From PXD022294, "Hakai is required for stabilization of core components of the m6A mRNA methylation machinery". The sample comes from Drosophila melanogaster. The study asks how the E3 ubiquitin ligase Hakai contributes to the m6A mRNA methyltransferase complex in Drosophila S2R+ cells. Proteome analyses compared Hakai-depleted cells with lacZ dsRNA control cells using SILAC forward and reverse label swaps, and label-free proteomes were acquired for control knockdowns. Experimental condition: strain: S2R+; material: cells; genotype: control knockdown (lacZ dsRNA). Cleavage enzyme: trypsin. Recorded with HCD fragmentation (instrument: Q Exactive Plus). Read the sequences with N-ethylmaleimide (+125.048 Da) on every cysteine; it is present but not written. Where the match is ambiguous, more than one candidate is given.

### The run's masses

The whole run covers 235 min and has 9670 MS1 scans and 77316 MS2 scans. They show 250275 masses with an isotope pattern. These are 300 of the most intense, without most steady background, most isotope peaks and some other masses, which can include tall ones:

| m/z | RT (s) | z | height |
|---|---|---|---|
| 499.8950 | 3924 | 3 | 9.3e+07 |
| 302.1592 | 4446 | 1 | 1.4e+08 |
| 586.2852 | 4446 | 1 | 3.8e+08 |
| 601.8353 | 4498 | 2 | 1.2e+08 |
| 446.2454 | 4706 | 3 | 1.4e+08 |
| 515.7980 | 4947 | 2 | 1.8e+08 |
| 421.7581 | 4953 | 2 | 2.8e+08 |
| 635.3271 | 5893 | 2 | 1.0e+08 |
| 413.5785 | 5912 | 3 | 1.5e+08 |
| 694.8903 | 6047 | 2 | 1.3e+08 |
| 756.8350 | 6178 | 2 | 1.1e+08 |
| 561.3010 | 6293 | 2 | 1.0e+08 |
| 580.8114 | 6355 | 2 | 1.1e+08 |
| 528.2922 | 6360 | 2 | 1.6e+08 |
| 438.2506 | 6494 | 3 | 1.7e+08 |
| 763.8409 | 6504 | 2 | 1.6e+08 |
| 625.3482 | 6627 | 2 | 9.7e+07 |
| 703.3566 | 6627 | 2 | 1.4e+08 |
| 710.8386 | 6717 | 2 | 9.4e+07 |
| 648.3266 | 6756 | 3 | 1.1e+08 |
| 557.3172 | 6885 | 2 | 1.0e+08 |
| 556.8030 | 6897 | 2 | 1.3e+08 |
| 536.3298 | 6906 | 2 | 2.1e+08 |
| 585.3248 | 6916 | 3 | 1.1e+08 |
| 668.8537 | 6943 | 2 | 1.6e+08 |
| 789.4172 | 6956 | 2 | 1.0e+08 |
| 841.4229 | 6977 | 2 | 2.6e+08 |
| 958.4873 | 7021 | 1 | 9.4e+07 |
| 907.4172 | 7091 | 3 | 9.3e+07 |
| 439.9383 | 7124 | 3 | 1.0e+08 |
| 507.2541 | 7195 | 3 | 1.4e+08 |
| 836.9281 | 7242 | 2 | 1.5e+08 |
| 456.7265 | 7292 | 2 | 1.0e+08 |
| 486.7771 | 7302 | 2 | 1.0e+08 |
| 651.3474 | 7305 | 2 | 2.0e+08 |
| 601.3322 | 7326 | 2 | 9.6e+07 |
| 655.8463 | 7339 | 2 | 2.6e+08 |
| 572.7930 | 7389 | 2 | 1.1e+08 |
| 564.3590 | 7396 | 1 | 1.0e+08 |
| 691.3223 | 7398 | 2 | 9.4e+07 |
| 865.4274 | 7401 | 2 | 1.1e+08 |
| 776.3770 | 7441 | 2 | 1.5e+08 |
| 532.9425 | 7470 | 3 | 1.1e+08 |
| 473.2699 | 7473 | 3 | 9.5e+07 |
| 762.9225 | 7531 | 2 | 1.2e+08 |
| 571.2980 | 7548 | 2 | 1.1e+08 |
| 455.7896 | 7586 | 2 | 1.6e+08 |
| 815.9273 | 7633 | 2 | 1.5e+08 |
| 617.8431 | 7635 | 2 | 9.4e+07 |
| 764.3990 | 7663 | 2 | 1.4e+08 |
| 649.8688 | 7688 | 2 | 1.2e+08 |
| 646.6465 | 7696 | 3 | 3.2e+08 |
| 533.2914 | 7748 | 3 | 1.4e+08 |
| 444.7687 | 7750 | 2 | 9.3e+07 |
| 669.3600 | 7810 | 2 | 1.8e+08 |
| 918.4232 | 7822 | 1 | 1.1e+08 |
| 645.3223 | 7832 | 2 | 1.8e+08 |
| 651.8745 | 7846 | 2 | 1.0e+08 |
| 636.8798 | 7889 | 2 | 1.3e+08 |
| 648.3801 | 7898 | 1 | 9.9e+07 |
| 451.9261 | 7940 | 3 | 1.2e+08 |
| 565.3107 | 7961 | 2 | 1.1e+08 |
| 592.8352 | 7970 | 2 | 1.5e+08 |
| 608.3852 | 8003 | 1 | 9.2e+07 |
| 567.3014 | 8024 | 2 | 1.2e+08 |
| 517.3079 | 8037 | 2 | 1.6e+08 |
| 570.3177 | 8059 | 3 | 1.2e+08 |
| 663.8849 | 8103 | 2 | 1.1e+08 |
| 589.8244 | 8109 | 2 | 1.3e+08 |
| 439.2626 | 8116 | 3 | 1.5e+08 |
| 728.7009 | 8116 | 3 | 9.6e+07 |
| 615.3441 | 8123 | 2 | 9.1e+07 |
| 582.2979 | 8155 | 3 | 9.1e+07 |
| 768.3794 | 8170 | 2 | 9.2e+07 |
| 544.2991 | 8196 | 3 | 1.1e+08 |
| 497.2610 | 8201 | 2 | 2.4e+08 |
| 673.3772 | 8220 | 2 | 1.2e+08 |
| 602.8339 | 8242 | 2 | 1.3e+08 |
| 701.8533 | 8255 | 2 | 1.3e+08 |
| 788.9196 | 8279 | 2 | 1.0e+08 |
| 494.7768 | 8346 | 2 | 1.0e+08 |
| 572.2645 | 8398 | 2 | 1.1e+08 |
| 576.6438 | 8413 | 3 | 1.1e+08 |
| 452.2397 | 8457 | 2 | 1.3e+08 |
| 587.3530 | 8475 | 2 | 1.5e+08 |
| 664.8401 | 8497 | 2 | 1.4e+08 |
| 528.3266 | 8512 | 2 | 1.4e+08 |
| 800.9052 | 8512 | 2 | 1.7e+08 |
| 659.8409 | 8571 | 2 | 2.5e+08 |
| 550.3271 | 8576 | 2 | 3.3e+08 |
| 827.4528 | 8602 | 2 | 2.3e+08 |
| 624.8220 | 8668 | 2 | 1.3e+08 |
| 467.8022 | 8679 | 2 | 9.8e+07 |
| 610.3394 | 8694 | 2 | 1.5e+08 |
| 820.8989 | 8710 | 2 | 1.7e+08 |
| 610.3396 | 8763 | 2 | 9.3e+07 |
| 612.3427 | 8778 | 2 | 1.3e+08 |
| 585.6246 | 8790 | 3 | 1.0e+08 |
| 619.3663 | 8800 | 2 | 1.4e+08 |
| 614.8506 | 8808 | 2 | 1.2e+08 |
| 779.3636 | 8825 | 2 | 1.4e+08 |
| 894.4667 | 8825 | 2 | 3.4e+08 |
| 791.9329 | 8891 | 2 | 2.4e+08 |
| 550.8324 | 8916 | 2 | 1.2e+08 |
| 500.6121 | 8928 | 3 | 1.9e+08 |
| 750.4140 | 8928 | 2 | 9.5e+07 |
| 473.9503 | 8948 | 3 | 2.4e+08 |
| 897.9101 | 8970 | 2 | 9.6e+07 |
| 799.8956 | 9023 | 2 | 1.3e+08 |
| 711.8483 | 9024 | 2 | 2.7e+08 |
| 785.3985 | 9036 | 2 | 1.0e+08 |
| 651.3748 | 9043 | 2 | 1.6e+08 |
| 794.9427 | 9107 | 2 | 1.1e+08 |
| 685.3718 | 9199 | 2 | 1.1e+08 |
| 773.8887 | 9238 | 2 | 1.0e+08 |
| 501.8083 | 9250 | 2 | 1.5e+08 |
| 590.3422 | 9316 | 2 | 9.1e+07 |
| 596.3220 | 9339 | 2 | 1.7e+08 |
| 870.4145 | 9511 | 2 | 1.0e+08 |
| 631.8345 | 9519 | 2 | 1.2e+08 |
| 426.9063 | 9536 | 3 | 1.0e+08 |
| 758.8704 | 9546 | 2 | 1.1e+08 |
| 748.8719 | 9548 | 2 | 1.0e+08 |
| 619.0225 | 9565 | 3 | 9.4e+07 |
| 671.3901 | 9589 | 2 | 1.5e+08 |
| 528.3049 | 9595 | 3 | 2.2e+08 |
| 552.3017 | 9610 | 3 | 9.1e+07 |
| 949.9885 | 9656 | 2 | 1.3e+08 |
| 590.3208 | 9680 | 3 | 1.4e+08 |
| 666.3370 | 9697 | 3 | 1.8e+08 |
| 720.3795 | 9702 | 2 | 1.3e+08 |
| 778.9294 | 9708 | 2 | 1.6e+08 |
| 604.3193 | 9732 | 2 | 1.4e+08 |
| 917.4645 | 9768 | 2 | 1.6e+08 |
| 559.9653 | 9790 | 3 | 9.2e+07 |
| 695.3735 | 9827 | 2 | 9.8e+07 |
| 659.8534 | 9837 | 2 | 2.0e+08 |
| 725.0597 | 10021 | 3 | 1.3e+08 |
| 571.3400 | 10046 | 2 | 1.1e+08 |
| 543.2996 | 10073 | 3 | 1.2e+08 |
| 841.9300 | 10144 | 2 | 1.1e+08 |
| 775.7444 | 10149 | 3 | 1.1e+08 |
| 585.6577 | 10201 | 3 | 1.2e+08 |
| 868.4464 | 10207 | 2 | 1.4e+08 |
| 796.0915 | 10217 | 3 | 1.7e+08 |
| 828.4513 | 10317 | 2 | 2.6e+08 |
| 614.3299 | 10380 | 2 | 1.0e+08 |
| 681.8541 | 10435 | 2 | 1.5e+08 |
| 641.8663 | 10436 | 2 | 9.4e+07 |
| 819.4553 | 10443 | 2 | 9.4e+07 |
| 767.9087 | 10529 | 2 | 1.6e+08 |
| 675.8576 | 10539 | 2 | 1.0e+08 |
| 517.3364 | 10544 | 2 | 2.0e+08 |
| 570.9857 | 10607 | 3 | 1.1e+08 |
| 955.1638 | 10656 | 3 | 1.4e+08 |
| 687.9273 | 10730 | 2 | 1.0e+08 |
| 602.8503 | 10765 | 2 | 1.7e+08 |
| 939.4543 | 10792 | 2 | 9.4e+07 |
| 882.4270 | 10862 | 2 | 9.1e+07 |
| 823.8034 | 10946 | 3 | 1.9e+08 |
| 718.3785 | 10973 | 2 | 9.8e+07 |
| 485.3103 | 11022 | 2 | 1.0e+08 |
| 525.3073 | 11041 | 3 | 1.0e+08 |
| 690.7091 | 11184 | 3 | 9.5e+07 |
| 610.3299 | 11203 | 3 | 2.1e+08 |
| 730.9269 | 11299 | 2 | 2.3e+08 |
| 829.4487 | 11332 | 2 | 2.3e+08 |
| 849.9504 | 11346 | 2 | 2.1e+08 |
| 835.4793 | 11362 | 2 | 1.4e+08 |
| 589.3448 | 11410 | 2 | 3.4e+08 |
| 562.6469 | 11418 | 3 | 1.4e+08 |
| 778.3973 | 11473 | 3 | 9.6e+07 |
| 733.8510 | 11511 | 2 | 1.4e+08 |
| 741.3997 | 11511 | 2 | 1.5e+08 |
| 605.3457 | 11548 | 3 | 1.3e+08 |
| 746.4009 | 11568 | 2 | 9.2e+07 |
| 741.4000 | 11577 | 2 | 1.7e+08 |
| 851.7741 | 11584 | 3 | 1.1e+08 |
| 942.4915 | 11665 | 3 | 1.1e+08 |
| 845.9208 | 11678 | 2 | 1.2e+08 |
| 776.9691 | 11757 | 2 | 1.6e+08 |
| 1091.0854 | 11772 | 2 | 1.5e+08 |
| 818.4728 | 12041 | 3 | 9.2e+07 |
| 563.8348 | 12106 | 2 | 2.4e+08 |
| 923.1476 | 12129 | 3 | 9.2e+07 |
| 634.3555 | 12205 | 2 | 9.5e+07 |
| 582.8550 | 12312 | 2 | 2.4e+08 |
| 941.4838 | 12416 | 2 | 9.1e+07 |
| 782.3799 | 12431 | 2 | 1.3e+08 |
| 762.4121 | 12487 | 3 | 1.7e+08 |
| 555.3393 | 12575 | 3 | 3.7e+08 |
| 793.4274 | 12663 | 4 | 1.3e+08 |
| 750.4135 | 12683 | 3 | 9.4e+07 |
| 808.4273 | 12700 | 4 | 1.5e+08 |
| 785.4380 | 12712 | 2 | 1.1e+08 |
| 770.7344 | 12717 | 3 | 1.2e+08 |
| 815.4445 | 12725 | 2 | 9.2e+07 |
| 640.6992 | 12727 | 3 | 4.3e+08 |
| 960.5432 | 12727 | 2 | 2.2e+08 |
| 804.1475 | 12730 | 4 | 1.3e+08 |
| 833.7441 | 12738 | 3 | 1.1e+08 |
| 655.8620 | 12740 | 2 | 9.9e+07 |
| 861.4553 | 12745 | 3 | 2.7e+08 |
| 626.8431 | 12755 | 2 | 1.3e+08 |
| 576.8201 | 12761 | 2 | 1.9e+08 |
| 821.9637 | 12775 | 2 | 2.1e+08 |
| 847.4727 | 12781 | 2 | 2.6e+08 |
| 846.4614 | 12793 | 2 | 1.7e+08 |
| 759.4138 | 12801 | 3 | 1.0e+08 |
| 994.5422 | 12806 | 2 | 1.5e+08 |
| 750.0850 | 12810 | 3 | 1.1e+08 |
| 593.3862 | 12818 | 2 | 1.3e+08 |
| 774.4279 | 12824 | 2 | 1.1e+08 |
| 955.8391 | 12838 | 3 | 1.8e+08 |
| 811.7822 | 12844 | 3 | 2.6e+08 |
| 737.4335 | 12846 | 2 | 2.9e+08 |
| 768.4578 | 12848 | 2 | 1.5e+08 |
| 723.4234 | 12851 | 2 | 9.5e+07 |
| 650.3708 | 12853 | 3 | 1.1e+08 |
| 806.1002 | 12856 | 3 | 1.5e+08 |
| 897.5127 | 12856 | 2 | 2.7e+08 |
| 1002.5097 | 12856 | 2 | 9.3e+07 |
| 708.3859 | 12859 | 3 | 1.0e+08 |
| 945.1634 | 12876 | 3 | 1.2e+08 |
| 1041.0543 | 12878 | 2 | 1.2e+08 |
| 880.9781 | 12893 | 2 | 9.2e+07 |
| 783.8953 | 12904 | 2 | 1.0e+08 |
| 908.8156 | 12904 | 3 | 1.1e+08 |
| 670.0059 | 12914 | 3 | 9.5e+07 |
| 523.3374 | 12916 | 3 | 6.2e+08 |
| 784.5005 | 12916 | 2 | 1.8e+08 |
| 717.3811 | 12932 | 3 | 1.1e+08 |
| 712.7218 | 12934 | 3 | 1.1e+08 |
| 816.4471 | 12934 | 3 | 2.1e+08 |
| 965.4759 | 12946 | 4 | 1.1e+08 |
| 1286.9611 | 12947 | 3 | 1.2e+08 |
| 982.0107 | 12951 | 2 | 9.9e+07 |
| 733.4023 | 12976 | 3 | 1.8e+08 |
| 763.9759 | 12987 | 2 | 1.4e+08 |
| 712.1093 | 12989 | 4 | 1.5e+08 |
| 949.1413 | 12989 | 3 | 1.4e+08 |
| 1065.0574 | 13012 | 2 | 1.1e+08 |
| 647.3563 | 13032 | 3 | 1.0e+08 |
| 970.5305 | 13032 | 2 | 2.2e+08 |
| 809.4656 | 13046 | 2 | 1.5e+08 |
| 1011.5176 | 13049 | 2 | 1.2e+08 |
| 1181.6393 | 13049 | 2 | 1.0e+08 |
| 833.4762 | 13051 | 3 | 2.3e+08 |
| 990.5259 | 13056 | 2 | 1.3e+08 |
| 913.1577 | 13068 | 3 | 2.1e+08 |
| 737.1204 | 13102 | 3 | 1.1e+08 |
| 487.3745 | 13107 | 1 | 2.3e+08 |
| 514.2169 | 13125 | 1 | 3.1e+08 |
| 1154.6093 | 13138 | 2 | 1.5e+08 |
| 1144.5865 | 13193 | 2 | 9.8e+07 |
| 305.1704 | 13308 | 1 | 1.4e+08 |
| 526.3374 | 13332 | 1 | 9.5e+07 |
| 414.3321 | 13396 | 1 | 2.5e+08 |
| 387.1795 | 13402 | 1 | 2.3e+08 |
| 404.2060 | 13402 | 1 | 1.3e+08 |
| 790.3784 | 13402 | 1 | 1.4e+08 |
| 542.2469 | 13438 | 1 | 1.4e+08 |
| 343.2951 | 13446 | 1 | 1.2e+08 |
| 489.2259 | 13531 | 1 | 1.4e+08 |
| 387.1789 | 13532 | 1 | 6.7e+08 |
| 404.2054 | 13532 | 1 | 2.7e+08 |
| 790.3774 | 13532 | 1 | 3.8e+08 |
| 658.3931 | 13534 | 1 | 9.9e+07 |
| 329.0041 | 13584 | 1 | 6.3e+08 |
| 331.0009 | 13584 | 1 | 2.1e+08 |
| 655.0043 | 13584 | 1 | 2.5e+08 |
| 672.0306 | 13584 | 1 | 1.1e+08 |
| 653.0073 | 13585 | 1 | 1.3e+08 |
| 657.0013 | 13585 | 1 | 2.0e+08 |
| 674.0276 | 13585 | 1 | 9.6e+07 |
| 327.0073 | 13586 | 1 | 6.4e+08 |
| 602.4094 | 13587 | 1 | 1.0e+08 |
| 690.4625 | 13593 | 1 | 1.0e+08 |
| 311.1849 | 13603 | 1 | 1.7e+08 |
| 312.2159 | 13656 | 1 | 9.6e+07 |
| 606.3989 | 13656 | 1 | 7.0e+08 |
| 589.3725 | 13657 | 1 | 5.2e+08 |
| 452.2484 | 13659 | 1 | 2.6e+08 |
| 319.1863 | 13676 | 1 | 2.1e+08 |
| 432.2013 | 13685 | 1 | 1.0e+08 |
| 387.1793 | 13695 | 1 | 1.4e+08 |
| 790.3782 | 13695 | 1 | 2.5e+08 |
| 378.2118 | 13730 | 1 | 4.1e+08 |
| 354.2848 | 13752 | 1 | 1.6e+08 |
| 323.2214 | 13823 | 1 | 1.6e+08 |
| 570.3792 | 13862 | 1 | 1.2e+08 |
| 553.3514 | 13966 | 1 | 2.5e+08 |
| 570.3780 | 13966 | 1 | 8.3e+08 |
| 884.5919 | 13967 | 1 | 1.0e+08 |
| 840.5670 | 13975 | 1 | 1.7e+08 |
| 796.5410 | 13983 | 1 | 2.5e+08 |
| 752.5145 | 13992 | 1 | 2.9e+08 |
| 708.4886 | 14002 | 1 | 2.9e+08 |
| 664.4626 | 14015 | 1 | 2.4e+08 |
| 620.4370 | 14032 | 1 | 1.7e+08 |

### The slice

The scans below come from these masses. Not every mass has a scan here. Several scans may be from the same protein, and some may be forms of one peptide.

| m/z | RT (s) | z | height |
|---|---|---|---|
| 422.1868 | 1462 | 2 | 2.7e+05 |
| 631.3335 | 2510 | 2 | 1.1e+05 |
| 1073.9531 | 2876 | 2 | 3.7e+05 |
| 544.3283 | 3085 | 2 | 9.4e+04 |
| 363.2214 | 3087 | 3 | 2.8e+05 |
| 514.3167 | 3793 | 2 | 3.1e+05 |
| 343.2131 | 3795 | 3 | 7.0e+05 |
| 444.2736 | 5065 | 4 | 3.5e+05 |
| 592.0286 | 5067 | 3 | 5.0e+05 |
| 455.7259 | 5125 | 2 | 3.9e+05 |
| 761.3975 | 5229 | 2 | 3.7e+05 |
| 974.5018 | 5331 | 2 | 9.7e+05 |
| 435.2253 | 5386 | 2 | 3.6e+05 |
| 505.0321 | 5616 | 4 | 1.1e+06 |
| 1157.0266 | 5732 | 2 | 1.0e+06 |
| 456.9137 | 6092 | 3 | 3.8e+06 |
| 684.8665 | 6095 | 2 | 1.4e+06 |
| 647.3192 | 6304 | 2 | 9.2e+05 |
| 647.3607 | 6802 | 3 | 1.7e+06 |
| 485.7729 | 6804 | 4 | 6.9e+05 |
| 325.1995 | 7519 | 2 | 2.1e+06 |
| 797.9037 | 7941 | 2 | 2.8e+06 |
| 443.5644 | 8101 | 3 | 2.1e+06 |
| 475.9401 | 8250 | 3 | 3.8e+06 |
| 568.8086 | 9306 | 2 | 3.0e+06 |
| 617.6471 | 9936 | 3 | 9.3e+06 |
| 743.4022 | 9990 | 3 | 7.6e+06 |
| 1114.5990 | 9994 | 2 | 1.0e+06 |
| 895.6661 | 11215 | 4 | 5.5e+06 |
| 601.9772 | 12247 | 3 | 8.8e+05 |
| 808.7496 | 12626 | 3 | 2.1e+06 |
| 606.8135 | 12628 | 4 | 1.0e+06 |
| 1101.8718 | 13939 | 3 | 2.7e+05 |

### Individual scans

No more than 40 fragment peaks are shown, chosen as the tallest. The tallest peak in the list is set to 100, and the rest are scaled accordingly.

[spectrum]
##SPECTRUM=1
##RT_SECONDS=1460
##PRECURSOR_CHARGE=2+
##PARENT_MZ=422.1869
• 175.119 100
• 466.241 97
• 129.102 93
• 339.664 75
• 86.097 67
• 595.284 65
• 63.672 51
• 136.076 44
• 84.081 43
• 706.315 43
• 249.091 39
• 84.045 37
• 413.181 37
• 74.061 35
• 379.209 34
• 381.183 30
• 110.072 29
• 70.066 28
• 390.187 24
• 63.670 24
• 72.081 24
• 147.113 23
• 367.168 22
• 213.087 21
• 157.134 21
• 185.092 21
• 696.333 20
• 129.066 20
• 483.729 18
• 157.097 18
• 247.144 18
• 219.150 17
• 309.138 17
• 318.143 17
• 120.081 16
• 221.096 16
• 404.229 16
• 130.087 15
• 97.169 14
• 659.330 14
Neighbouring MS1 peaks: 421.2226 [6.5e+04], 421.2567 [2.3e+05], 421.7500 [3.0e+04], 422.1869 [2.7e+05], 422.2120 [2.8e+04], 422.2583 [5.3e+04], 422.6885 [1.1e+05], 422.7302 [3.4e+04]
Best candidate: M(+15.99)TSADFR (prob. 95%)
Source protein: Protein arginine N-methyltransferase 6 (Dmel\CG32152, X2JB47)
Interpreted peaks: 175.119 y1, 595.284 y5, 696.333 y6, 249.091 b2, 339.664 y6-H2O^2+, 185.092 b2-CH4SO, 221.096 a2, 390.187 parent-CH4SO^2+, 413.181 parent-H2O^2+, 74.061 imm T, 120.081 imm F

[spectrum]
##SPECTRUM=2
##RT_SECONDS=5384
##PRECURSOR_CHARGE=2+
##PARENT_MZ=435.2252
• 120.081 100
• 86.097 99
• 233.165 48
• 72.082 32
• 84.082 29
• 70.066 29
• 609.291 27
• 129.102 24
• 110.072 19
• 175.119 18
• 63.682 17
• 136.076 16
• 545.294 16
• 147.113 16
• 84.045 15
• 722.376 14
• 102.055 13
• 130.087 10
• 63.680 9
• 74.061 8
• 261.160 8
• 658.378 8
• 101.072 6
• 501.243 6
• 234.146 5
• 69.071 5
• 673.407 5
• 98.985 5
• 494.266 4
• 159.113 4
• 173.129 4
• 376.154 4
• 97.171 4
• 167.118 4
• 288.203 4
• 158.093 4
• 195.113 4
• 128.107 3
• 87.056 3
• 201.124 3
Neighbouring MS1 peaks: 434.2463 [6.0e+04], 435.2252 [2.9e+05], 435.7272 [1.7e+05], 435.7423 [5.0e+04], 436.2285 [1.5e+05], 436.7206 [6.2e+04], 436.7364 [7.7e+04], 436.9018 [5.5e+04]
Best candidate: FLDM(+15.99)LSK (prob. 99%)
Source protein: LD36051p (CG10057, Q9VBX4)
Interpreted peaks: 147.113 y1, 234.146 y2, 494.266 y4, 609.291 y5, 722.376 y6, 261.160 b2, 129.102 y1-H2O, 130.087 y1-NH3, 545.294 y5-CH4SO, 658.378 y6-CH4SO, 233.165 a2, 173.129 int(LS-CO), 201.124 int(LS), 376.154 int(LDM(+15.99)), 84.082 imm K-NH3, 86.097 imm L/I, 120.081 imm F

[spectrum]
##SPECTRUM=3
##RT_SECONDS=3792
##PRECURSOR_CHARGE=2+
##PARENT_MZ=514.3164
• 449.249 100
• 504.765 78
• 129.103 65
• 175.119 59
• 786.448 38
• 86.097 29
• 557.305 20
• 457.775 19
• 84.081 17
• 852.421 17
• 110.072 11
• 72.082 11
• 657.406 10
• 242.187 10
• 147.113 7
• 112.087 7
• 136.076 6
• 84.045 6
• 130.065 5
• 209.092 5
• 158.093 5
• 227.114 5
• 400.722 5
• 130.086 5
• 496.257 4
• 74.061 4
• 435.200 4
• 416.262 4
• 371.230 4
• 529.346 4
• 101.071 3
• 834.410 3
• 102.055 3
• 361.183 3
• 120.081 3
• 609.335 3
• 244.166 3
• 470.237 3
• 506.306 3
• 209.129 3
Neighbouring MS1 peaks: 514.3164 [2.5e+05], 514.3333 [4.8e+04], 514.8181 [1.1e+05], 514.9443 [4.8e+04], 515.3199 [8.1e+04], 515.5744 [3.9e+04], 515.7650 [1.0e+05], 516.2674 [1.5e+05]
Best candidate: LKEQLQIR (prob. 95%)
Source protein: LD36051p (CG10057, Q9VBX4)
Interpreted peaks: 175.119 y1, 416.262 y3, 529.346 y4, 657.406 y5, 786.448 y6, 457.775 y7^2+, 242.187 b2, 371.230 b3, 158.093 y1-NH3, 84.045 imm E-H2O, 84.081 imm K-NH3, 86.097 imm L/I, 101.071 imm Q, 102.055 imm E, 112.087 imm R-NH3

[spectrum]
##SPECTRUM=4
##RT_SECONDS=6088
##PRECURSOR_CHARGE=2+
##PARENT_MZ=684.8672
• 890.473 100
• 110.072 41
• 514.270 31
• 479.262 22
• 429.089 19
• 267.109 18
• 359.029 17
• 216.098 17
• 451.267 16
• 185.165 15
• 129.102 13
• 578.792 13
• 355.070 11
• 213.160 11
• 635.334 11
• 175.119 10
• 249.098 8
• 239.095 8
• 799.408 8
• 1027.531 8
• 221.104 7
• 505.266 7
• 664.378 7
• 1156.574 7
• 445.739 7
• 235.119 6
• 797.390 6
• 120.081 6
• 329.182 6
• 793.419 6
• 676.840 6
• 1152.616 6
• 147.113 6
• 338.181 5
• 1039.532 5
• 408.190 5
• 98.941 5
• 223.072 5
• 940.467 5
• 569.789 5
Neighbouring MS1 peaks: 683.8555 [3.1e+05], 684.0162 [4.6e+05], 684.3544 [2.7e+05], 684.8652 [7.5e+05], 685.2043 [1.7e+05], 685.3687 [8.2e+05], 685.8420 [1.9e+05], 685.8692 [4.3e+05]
Best candidate: VLEHPELQTFR (prob. 99%)
Source protein: E3 SUMO-protein ligase RanBP2 (Nup358, A0A0B4K7J2)
Interpreted peaks: 175.119 y1, 664.378 y5, 793.419 y6, 890.473 y7, 445.739 y7^2+, 1027.531 y8, 514.270 y8^2+, 1156.574 y9, 578.792 y9^2+, 635.334 y10^2+, 213.160 b2, 479.262 b4, 505.266 y8-H2O^2+, 569.789 y9-H2O^2+, 185.165 a2, 451.267 a4, 235.119 int(HP), 249.098 int(EH-H2O), 267.109 int(EH), 110.072 imm H, 120.081 imm F

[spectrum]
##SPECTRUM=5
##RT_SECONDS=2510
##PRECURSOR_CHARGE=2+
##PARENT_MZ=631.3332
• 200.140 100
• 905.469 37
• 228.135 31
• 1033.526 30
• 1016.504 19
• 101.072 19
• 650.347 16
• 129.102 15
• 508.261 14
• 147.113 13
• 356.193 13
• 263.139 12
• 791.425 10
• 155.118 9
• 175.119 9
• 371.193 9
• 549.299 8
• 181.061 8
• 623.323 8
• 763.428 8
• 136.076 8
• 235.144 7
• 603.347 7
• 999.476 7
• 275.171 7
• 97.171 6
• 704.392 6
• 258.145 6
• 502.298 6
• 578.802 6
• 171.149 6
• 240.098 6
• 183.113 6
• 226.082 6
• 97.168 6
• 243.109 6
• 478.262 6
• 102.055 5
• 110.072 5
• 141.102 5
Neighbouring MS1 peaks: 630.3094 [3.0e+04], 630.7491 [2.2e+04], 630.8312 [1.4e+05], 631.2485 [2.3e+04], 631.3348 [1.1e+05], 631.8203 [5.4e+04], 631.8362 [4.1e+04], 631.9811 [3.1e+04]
Best candidate: NIQNSTTNIQK with an M+1 precursor (prob. 99%)
Source protein: LD36051p (CG10057, Q9VBX4)
Interpreted peaks: 147.113 y1, 275.171 y2, 502.298 y4, 603.347 y5, 704.392 y6, 791.425 y7, 905.469 y8, 1033.526 y9, 228.135 b2, 356.193 b3, 129.102 y1-H2O, 258.145 y2-NH3, 1016.504 y9-NH3, 508.261 y9-H2O^2+, 200.140 a2, 243.109 int(QN), 101.072 imm Q

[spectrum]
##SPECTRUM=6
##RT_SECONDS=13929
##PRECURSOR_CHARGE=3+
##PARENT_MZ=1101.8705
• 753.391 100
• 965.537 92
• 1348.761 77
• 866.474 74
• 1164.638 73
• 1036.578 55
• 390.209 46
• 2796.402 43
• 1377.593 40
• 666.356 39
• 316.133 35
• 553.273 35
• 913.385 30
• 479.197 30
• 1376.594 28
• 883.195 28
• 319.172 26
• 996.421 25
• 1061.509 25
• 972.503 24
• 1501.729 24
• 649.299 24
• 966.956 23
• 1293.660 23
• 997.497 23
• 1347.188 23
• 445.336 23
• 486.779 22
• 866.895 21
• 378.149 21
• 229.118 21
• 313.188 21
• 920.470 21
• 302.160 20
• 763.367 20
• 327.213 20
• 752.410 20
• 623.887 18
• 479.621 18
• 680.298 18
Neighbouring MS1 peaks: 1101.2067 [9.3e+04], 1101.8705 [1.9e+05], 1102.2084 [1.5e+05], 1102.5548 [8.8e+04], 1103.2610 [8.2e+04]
Best candidate: not identified

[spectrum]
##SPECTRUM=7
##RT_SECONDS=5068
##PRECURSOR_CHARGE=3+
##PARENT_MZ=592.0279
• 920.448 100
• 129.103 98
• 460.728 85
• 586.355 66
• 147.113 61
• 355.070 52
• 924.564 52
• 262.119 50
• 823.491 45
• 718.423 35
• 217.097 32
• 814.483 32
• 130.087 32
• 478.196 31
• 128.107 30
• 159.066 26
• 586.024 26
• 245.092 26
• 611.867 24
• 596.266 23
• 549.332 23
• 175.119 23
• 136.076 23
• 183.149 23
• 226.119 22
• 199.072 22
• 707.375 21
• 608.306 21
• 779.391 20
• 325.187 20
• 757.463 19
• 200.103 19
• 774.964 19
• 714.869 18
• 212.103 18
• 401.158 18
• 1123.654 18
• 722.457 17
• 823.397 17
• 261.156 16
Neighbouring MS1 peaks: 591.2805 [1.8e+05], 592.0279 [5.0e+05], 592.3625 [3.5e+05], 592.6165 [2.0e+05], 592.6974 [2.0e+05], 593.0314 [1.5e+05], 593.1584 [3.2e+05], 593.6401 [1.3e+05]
Best candidate: KPINVVAQPVRPTINK (prob. 99%)
Source protein: LD36051p (CG10057, Q9VBX4)
Interpreted peaks: 147.113 y1, 261.156 y2, 924.564 y8, 1123.654 y10, 611.867 y11^2+, 718.423 y13^2+, 774.964 y14^2+, 823.491 y15^2+, 549.332 y15^3+, 722.457 b7, 757.463 b14^2+, 814.483 b15^2+, 129.103 y1-H2O, 130.087 y1-NH3, 586.024 parent-H2O^3+, 586.355 parent-NH3^3+, 325.187 int(PIN)

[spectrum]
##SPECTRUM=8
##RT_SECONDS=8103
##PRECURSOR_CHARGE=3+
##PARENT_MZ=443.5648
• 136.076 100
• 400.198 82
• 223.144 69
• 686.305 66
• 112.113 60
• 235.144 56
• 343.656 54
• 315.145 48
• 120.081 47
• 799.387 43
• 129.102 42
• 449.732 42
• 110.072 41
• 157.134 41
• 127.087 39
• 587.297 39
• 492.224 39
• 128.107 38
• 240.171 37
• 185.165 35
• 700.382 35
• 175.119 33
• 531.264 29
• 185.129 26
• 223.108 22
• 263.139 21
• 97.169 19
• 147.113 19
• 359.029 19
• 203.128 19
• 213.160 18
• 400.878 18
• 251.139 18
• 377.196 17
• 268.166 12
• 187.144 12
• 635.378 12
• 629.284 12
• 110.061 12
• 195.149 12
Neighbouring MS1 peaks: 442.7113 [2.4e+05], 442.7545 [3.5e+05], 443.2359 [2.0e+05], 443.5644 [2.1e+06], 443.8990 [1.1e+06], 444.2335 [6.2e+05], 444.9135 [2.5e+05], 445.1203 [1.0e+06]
Best candidate: unassigned

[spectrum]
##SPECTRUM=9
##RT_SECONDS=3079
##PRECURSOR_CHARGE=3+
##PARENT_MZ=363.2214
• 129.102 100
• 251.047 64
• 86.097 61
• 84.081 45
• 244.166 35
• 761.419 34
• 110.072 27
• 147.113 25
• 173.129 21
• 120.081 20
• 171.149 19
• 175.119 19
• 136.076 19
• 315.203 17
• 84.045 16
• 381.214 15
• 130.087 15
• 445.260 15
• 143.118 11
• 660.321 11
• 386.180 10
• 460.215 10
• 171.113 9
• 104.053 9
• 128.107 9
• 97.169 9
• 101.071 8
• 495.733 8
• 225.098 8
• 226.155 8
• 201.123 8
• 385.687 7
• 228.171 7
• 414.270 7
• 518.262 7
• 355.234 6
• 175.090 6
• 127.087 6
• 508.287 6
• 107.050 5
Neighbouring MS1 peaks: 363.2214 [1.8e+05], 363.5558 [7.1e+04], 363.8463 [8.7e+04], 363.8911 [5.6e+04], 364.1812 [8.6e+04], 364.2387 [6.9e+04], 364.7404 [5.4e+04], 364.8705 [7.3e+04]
Best candidate: VVKPSYVAPK (prob. 99%)
Source protein: LD36051p (CG10057, Q9VBX4)
Interpreted peaks: 147.113 y1, 244.166 y2, 315.203 y3, 414.270 y4, 761.419 y7, 381.214 y7^2+, 445.260 y8^2+, 129.102 y1-H2O, 130.087 y1-NH3, 226.155 y2-H2O, 171.149 a2, 518.262 int(PSYVA), 84.081 imm K-NH3, 136.076 imm Y

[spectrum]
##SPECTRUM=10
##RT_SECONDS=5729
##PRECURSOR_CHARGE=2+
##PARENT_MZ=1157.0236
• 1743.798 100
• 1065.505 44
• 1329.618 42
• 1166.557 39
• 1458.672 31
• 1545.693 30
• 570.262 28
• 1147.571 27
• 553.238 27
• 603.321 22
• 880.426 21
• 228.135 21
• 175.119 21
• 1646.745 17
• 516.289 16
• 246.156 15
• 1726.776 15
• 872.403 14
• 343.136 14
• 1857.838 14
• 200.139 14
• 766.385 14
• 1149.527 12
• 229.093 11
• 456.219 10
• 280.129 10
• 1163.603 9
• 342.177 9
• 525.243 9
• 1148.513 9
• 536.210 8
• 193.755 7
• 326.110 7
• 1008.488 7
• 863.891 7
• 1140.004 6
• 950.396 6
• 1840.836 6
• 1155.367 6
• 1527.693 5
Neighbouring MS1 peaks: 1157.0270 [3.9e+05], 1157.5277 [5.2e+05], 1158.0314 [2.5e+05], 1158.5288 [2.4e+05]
Best candidate: NLNNNPTSEYTGQNYSGNVAR (prob. 99%)
Source protein: LD36051p (CG10057, Q9VBX4)
Interpreted peaks: 175.119 y1, 246.156 y2, 516.289 y5, 603.321 y6, 766.385 y7, 880.426 y8, 1008.488 y9, 1065.505 y10, 1166.557 y11, 1329.618 y12, 1458.672 y13, 1545.693 y14, 1646.745 y15, 1743.798 y16, 872.403 y16^2+, 1857.838 y17, 228.135 b2, 342.177 b3, 456.219 b4, 570.262 b5, 1149.527 y11-NH3, 1527.693 y14-H2O, 1726.776 y16-NH3, 863.891 y16-NH3^2+, 553.238 b5-NH3, 200.139 a2, 1148.513 parent-NH3^2+, 229.093 int(NN), 343.136 int(NNN)

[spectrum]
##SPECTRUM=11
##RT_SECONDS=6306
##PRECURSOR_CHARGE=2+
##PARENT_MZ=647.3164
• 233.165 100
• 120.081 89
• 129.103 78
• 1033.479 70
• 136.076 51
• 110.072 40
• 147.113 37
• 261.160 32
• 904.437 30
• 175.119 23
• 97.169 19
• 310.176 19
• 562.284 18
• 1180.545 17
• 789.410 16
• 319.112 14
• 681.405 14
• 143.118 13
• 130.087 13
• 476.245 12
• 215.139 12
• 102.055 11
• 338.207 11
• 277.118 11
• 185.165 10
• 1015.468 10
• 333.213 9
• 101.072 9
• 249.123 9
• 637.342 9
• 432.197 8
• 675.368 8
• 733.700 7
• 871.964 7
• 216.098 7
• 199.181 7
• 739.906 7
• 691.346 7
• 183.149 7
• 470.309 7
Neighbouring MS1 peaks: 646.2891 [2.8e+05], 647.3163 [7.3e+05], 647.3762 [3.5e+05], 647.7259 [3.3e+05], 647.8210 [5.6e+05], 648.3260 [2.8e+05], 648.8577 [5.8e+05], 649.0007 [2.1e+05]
Best candidate: LFEDNLNDSVK (prob. 90%)
Source protein: Zinc finger protein indra (indra, Q8IRH5)
Interpreted peaks: 147.113 y1, 333.213 y3, 562.284 y5, 675.368 y6, 789.410 y7, 904.437 y8, 1033.479 y9, 1180.545 y10, 261.160 b2, 129.103 y1-H2O, 130.087 y1-NH3, 1015.468 y9-H2O, 233.165 a2, 249.123 int(FE-CO), 277.118 int(FE), 102.055 imm E, 120.081 imm F

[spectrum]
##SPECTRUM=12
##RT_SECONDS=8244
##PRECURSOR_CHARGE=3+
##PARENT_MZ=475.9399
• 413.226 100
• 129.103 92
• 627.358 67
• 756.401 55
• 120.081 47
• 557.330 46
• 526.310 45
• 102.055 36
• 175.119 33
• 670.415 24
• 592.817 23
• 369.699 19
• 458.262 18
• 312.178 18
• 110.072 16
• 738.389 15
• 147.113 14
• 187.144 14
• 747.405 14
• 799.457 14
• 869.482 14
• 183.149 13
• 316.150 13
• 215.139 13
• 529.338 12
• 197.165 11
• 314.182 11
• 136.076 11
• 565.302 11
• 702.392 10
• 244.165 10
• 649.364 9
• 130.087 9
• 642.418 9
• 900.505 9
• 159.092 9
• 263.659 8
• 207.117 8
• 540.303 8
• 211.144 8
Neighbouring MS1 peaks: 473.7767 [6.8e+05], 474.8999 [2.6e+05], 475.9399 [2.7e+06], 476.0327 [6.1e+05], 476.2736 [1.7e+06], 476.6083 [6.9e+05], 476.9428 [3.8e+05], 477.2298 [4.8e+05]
Best candidate: KITDVLETITHR (prob. 99%)
Source protein: Zinc finger protein indra (indra, Q8IRH5)
Interpreted peaks: 175.119 y1, 312.178 y2, 413.226 y3, 207.117 y3^2+, 526.310 y4, 263.659 y4^2+, 627.358 y5, 314.182 y5^2+, 756.401 y6, 869.482 y7, 592.817 y10^2+, 649.364 y11^2+, 458.262 b4, 557.330 b5, 670.415 b6, 799.457 b7, 900.505 b8, 738.389 y6-H2O, 369.699 y6-H2O^2+, 540.303 b5-NH3, 529.338 a5, 642.418 a6, 187.144 int(IT-CO), 215.139 int(IT), 316.150 int(TDV), 102.055 imm E, 110.072 imm H

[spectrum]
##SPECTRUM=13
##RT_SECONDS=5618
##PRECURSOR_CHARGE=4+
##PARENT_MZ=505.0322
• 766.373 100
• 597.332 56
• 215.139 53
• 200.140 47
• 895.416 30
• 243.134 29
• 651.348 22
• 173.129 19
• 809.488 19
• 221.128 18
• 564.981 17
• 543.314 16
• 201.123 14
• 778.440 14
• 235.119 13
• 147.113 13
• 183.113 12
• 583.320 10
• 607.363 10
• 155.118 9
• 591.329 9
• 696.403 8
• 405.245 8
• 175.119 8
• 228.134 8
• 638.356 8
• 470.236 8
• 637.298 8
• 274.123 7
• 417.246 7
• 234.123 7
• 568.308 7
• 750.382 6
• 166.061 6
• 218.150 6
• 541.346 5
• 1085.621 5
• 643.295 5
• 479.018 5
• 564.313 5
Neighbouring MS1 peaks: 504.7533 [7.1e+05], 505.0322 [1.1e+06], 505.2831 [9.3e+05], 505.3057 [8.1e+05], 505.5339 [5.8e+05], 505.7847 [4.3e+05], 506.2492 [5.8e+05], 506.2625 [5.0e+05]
Best candidate: NLPHNLDKPLDKTELAAK (prob. 90%)
Source protein: LD36051p (CG10057, Q9VBX4)
Interpreted peaks: 147.113 y1, 218.150 y2, 1085.621 y10, 543.314 y10^2+, 607.363 y11^2+, 405.245 y11^3+, 778.440 y14^2+, 564.981 y15^3+, 597.332 y16^3+, 228.134 b2, 201.123 y2-NH3, 200.140 a2
Further peaks fit a co-eluting peptide: LEDSFIER (2+), giving 175.119 y1, 243.134 b2, 417.246 y3, 564.313 y4, 651.348 y5, 766.373 y6, 895.416 y7

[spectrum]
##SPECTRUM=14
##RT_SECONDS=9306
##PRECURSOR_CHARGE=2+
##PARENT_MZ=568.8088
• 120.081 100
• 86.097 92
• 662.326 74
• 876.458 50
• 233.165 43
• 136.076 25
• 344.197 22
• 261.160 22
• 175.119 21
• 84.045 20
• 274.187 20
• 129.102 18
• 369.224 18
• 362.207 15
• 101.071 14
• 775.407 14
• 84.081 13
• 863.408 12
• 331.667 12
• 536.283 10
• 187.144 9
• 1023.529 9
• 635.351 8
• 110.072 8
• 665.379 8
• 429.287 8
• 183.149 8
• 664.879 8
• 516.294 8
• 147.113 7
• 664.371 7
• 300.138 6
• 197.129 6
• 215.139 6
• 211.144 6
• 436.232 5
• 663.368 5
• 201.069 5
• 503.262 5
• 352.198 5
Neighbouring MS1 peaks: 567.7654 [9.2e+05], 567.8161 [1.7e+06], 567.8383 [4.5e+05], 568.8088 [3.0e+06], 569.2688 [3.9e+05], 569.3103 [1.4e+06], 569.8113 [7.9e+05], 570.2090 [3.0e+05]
Best candidate: IFTLPENFR (prob. 99%)
Source protein: Persulfide dioxygenase ETHE1, mitochondrial (CG30022;CG30023, Q86PD3)
Interpreted peaks: 175.119 y1, 436.232 y3, 662.326 y5, 331.667 y5^2+, 775.407 y6, 876.458 y7, 1023.529 y8, 261.160 b2, 362.207 b3, 503.262 y8-H2O^2+, 344.197 b3-H2O, 233.165 a2, 183.149 int(LP-CO), 187.144 int(TL-CO), 197.129 int(TL-H2O), 211.144 int(LP), 215.139 int(TL), 84.045 imm E-H2O, 86.097 imm L/I, 120.081 imm F

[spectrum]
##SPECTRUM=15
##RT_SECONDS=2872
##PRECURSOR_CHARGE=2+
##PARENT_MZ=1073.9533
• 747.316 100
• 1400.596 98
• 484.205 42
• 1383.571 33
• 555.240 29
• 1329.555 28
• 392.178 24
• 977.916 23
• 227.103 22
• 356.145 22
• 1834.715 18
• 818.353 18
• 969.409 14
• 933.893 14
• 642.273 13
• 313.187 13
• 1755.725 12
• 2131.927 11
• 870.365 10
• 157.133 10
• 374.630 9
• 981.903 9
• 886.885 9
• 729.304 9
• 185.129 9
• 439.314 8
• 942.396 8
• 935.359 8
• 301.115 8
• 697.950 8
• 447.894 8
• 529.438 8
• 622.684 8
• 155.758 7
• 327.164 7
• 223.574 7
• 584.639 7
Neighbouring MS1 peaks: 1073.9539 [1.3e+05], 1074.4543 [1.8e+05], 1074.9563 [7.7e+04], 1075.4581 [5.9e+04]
Best candidate: ALQGDEENKNDDAPEEQASS (prob. 90%)
Source protein: E3 SUMO-protein ligase RanBP2 (Nup358, A0A0B4K7J2)
Interpreted peaks: 392.178 y4, 747.316 y7, 818.353 y8, 1834.715 y17, 185.129 b2, 313.187 b3, 1329.555 b12, 1400.596 b13, 1755.725 b16, 942.396 b17^2+, 977.916 b18^2+, 729.304 y7-H2O, 1383.571 b13-NH3, 933.893 b17-NH3^2+, 969.409 b18-NH3^2+, 157.133 a2, 227.103 int(PE), 301.115 int(QGD), 356.145 int(PEE), 484.205 int(PEEQ), 555.240 int(PEEQA), 642.273 int(PEEQAS)

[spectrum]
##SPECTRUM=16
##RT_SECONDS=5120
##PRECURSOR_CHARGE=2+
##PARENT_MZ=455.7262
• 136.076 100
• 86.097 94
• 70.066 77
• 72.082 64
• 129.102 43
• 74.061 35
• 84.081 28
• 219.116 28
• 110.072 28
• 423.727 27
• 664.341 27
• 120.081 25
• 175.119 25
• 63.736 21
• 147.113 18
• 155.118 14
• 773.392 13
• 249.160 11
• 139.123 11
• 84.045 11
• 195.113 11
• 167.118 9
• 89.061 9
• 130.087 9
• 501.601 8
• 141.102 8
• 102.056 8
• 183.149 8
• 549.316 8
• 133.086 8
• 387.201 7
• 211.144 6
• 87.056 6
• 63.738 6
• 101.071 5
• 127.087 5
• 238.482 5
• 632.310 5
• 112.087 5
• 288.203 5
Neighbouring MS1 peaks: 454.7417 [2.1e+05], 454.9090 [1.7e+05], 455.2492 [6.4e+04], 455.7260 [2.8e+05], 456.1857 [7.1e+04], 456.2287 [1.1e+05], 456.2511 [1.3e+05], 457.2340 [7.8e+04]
Best candidate: M(+15.99)VDNFLR (prob. 98%)
Source protein: LD36051p (CG10057, Q9VBX4)
Interpreted peaks: 175.119 y1, 288.203 y2, 549.316 y4, 664.341 y5, 219.116 a2, 423.727 parent-CH4SO^2+, 72.082 imm V, 86.097 imm L/I, 87.056 imm N, 112.087 imm R-NH3, 120.081 imm F

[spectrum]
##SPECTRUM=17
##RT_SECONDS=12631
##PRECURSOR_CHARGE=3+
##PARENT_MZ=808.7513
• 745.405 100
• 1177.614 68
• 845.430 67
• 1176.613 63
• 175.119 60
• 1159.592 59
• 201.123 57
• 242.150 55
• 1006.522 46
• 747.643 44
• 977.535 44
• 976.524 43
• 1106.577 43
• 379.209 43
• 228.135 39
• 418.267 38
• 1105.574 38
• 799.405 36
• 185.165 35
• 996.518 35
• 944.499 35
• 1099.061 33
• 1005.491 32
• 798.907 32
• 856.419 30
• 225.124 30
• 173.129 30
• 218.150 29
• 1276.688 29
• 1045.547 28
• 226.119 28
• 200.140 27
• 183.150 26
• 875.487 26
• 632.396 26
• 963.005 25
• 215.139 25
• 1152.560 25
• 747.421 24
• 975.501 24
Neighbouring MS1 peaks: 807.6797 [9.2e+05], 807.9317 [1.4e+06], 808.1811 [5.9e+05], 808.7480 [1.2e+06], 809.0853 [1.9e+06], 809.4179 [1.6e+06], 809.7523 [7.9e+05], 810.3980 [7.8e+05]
Best candidate: FAKEEIASEFLNTVNSCIKR (prob. 90%)
Source protein: E3 SUMO-protein ligase RanBP2 (Nup358, A0A0B4K7J2)
Interpreted peaks: 175.119 y1, 845.430 y6, 944.499 y7, 1045.547 y8, 1159.592 y9, 1005.491 b9, 1152.560 b10, 200.140 y3-NH3^2+

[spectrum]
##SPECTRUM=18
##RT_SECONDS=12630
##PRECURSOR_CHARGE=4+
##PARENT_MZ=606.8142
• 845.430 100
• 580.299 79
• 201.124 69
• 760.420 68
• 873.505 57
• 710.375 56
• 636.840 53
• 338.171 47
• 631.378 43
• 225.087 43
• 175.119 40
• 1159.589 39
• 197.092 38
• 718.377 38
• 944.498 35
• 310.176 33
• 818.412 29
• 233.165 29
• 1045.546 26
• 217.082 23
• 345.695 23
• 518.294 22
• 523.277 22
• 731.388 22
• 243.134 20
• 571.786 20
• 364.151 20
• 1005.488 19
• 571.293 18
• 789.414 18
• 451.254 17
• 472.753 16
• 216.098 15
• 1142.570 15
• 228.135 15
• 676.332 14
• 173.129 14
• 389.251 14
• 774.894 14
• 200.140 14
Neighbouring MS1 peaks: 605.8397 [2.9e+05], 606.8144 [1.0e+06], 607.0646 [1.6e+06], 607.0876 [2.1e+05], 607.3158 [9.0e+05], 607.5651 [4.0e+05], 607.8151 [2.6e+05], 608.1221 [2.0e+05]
The same neutral mass as scan 17, in a different charge state and at about the same time. Recurring here: that scan's b9, y1, y6, y7, y8 and y9.
Best candidate: FAKEEIASEFLNTVNSCIKR (prob. 99%)
Source protein: E3 SUMO-protein ligase RanBP2 (Nup358, A0A0B4K7J2)
Interpreted peaks: 175.119 y1, 731.388 y5, 845.430 y6, 944.498 y7, 472.753 y7^2+, 1045.546 y8, 523.277 y8^2+, 1159.589 y9, 580.299 y9^2+, 636.840 y10^2+, 710.375 y11^2+, 774.894 y12^2+, 818.412 y13^2+, 718.377 b6, 789.414 b7, 1005.488 b9, 200.140 y3-NH3^2+, 1142.570 y9-NH3, 571.293 y9-H2O^2+, 571.786 y9-NH3^2+, 173.129 int(TV-CO), 201.124 int(TV), 216.098 int(NT), 217.082 int(SE), 228.135 int(LN), 243.134 int(EI), 364.151 int(SEF)

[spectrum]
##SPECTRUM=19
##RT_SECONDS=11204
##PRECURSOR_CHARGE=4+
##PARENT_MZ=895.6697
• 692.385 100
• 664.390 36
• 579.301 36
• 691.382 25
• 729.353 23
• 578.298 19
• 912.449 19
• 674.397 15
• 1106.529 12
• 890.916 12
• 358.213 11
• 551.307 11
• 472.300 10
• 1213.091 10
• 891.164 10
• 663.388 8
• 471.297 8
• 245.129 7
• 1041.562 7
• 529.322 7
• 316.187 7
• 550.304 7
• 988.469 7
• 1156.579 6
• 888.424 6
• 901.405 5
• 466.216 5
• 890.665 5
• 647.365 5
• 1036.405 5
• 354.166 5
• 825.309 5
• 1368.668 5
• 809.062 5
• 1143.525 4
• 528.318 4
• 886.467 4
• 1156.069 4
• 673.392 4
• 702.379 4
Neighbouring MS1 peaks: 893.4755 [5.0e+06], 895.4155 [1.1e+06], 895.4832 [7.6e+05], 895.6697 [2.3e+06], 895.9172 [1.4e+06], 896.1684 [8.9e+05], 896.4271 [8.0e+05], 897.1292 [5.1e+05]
Best candidate: no reliable match

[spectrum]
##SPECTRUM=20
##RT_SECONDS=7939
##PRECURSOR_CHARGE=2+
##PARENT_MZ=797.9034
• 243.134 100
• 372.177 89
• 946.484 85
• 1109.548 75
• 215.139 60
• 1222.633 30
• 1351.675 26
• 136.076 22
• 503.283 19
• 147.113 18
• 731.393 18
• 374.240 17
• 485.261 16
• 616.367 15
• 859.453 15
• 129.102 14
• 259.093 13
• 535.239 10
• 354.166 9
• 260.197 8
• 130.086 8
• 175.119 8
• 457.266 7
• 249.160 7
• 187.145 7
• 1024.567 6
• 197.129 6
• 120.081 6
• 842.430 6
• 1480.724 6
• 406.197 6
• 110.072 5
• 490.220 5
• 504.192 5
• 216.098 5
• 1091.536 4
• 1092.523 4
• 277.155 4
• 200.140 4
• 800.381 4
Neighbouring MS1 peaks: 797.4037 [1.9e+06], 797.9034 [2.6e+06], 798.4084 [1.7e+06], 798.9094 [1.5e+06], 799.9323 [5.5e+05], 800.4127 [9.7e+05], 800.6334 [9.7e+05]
Best candidate: IEELYSQDIENIK with an M+1 precursor (prob. 99%)
Source protein: LD36051p (CG10057, Q9VBX4)
Interpreted peaks: 147.113 y1, 260.197 y2, 374.240 y3, 503.283 y4, 616.367 y5, 731.393 y6, 859.453 y7, 946.484 y8, 1109.548 y9, 1222.633 y10, 1351.675 y11, 1480.724 y12, 243.134 b2, 372.177 b3, 485.261 b4, 1091.536 b9, 129.102 y1-H2O, 130.086 y1-NH3, 842.430 y7-NH3, 1092.523 y9-NH3, 354.166 b3-H2O, 215.139 a2, 457.266 a4, 216.098 int(SQ), 249.160 int(LY-CO), 259.093 int(EE), 277.155 int(LY), 406.197 int(ELY), 535.239 int(EELY), 136.076 imm Y

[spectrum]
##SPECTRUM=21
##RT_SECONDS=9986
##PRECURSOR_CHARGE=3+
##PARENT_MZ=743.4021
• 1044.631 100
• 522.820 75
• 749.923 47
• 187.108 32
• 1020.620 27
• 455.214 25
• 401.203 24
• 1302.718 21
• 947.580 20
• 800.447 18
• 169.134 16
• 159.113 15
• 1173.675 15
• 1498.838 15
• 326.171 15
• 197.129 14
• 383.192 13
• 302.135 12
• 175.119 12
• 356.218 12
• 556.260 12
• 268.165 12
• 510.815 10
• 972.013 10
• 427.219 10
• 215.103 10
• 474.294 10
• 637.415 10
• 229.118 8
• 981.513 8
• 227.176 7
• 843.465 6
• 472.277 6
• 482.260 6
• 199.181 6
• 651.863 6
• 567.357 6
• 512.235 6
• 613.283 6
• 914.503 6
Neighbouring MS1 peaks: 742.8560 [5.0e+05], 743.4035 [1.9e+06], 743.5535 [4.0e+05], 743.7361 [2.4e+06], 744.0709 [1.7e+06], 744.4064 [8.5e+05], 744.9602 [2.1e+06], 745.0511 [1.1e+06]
Best candidate: VSVDVETPVEEPPNVIHVLR (prob. 99%)
Source protein: LD36051p (CG10057, Q9VBX4)
Interpreted peaks: 175.119 y1, 637.415 y5, 947.580 y8, 474.294 y8^2+, 1044.631 y9, 522.820 y9^2+, 1173.675 y10, 1302.718 y11, 651.863 y11^2+, 1498.838 y13, 749.923 y13^2+, 800.447 y14^2+, 914.503 y16^2+, 972.013 y17^2+, 187.108 b2, 401.203 b4, 268.165 b3-H2O, 383.192 b4-H2O, 482.260 b5-H2O, 159.113 a2, 169.134 int(PV-CO), 197.129 int(PV), 215.103 int(VD), 229.118 int(VE), 302.135 int(SVD), 326.171 int(PVE), 427.219 int(VETP), 455.214 int(PVEE)

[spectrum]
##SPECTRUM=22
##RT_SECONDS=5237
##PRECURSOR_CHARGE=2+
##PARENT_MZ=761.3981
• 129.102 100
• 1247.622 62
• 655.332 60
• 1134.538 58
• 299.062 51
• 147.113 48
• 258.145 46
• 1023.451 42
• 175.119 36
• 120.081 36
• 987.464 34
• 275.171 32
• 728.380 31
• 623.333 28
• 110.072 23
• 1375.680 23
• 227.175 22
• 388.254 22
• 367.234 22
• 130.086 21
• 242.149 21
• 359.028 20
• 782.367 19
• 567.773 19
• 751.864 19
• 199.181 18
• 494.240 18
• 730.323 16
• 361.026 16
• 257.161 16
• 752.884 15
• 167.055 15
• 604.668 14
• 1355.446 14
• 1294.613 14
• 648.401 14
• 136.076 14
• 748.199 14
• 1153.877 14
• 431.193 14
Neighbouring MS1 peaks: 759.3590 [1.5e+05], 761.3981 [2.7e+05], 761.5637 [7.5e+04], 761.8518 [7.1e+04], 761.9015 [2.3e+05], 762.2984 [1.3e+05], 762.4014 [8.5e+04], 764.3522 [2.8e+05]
Best candidate: TAASEREELFIQK (prob. 85%)
Source protein: Well-rounded, isoform B (wrd, Q8IN89)
Interpreted peaks: 147.113 y1, 275.171 y2, 388.254 y3, 648.401 y5, 987.464 b9, 494.240 b9^2+, 1134.538 b10, 567.773 b10^2+, 1247.622 b11, 1375.680 b12, 129.102 y1-H2O, 130.086 y1-NH3, 257.161 y2-H2O, 258.145 y2-NH3, 752.884 parent-NH3^2+, 120.081 imm F

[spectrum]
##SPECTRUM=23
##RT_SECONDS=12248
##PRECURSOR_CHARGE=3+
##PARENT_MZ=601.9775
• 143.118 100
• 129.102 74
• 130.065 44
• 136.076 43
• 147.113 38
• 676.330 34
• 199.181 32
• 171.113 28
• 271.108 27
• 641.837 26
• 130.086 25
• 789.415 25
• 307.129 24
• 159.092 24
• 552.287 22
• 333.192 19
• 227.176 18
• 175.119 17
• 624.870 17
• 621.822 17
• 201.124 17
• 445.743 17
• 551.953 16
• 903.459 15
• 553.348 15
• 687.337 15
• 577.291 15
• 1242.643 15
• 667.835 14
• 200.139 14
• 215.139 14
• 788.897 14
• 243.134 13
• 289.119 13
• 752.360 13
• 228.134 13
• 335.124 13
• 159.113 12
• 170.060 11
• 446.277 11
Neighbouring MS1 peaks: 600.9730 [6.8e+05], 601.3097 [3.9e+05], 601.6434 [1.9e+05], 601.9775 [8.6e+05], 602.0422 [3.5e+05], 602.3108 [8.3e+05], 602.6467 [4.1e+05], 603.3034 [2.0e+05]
Best candidate: GRGRPKSSGGAGSGSGDSVK (prob. 30%); QAAYKAACAAVEAKQR (prob. 10%)
Interpreted peaks for the leading candidate: 147.113 y1, 129.102 y1-H2O, 130.086 y1-NH3

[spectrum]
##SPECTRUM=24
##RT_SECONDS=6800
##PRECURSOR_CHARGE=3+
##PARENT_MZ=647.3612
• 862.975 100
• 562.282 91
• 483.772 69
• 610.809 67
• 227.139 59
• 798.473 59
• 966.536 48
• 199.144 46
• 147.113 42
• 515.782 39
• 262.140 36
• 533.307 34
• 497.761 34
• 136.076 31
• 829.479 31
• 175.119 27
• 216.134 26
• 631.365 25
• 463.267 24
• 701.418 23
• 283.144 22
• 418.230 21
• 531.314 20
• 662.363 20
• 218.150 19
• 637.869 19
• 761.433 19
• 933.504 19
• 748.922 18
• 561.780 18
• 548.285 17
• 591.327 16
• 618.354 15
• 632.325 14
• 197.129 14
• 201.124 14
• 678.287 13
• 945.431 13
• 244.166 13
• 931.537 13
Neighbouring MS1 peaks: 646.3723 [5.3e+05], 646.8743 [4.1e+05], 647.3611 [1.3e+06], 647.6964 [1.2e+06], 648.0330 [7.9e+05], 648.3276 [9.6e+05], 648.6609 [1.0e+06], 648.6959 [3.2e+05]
Best candidate: SKDIEQLAEKPELQIAK (prob. 90%)
Source protein: LD36051p (CG10057, Q9VBX4)
Interpreted peaks: 147.113 y1, 218.150 y2, 701.418 y6, 798.473 y7, 748.922 y13^2+, 862.975 y15^2+, 618.354 y16^3+, 216.134 b2, 201.124 y2-NH3

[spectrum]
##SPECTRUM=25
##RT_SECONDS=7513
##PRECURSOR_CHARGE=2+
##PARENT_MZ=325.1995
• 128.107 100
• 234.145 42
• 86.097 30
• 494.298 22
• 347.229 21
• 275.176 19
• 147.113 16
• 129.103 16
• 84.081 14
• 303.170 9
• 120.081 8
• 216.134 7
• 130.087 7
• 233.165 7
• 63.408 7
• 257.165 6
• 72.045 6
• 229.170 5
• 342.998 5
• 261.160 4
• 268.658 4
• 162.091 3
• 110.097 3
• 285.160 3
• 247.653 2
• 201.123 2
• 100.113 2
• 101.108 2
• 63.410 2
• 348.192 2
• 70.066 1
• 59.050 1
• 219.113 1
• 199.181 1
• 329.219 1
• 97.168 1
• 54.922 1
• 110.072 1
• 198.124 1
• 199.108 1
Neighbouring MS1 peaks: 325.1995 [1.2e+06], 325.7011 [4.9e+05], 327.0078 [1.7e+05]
Best candidate: not identified

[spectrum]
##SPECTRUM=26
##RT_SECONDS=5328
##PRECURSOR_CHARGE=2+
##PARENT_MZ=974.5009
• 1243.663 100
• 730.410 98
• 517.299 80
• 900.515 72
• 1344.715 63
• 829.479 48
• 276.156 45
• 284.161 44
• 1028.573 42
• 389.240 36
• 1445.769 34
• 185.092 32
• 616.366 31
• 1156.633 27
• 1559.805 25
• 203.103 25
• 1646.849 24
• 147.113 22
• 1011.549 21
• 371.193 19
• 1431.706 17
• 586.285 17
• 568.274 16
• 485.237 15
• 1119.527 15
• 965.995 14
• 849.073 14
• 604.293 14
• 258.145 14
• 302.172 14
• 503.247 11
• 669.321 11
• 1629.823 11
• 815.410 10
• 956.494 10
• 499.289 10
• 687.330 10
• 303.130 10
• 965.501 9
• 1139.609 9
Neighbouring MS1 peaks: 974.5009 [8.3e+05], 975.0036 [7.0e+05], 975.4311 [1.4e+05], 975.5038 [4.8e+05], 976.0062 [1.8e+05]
Best candidate: TTVSNTTSQQAVNVQIEK (prob. 99%)
Source protein: LD36051p (CG10057, Q9VBX4)
Interpreted peaks: 147.113 y1, 276.156 y2, 389.240 y3, 517.299 y4, 616.366 y5, 730.410 y6, 829.479 y7, 900.515 y8, 1028.573 y9, 1156.633 y10, 1243.663 y11, 1344.715 y12, 1445.769 y13, 1559.805 y14, 1646.849 y15, 203.103 b2, 302.172 b3, 503.247 b5, 604.293 b6, 1119.527 b11, 1431.706 b14, 258.145 y2-H2O, 499.289 y4-H2O, 1011.549 y9-NH3, 1139.609 y10-NH3, 1629.823 y15-NH3, 815.410 y15-NH3^2+, 185.092 b2-H2O, 284.161 b3-H2O, 371.193 b4-H2O, 485.237 b5-H2O, 586.285 b6-H2O, 687.330 b7-H2O, 965.501 parent-H2O^2+, 965.995 parent-NH3^2+, 303.130 int(SNT)

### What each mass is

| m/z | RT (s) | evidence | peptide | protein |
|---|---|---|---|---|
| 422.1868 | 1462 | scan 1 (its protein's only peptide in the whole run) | M(+15.99)TSADFR | Protein arginine N-methyltransferase 6 (X2JB47) (rests on one peptide) |
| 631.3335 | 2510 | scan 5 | NIQNSTTNIQK with an M+1 precursor | LD36051p (Q9VBX4) |
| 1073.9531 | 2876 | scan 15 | ALQGDEENKNDDAPEEQASS | Nup358 |
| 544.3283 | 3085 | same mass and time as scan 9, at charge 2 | VVKPSYVAPK | LD36051p (Q9VBX4) |
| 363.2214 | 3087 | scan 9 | VVKPSYVAPK | LD36051p (Q9VBX4) |
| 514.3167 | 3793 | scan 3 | LKEQLQIR | LD36051p (Q9VBX4) |
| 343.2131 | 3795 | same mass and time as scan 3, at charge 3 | LKEQLQIR | LD36051p (Q9VBX4) |
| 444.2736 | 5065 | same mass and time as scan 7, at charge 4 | KPINVVAQPVRPTINK | LD36051p (Q9VBX4) |
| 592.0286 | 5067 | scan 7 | KPINVVAQPVRPTINK | LD36051p (Q9VBX4) |
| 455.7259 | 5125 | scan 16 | M(+15.99)VDNFLR | LD36051p (Q9VBX4) |
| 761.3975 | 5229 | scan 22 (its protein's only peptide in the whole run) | TAASEREELFIQK | wrd (rests on one peptide) |
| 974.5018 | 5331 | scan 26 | TTVSNTTSQQAVNVQIEK | LD36051p (Q9VBX4) |
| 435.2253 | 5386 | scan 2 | FLDM(+15.99)LSK | LD36051p (Q9VBX4) |
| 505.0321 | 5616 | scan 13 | NLPHNLDKPLDKTELAAK | LD36051p (Q9VBX4) |
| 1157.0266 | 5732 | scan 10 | NLNNNPTSEYTGQNYSGNVAR | LD36051p (Q9VBX4) |
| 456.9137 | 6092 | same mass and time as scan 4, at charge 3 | VLEHPELQTFR | Nup358 |
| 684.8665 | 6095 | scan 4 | VLEHPELQTFR | Nup358 |
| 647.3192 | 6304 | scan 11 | LFEDNLNDSVK | indra |
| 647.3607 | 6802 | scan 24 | SKDIEQLAEKPELQIAK | LD36051p (Q9VBX4) |
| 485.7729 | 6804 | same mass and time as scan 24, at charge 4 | SKDIEQLAEKPELQIAK | LD36051p (Q9VBX4) |
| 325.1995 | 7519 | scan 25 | unknown | - |
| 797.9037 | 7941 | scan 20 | IEELYSQDIENIK with an M+1 precursor | LD36051p (Q9VBX4) |
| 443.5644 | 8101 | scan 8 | unknown | - |
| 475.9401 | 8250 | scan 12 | KITDVLETITHR | indra |
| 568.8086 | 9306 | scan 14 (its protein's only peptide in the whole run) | IFTLPENFR | Persulfide dioxygenase ETHE1, mitochondrial (Q86PD3) (rests on one peptide) |
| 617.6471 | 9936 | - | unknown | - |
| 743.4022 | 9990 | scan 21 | VSVDVETPVEEPPNVIHVLR | LD36051p (Q9VBX4) |
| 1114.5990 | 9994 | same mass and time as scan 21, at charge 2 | VSVDVETPVEEPPNVIHVLR | LD36051p (Q9VBX4) |
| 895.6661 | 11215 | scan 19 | unknown | - |
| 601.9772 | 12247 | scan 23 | GRGRPKSSGGAGSGSGDSVK (only a guess) | - |
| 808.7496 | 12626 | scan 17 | FAKEEIASEFLNTVNSCIKR | Nup358 |
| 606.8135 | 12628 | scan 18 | FAKEEIASEFLNTVNSCIKR | Nup358 |
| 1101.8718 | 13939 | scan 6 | unknown | - |

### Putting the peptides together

- Scans 2, 3, 5, 7, 9, 10, 13, 16, 20, 21, 24 and 26: 12 peptides of LD36051p (CG10057, Q9VBX4). These scans cover residues 16-22, 84-91, 183-193, 286-303, 413-438, 651-657, 780-792, 838-857, 948-982 and 1053-1073 of its 1150 residues.
- Scans 4, 15, 17 and 18: 3 peptides of E3 SUMO-protein ligase RanBP2 (Nup358, A0A0B4K7J2). These scans cover residues 2606-2616, 2677-2696 and 2699-2718 of its 2718 residues.
- Scans 11 and 12: 2 peptides of Zinc finger protein indra (indra, Q8IRH5). These scans cover residues 42-53 and 168-178 of its 733 residues.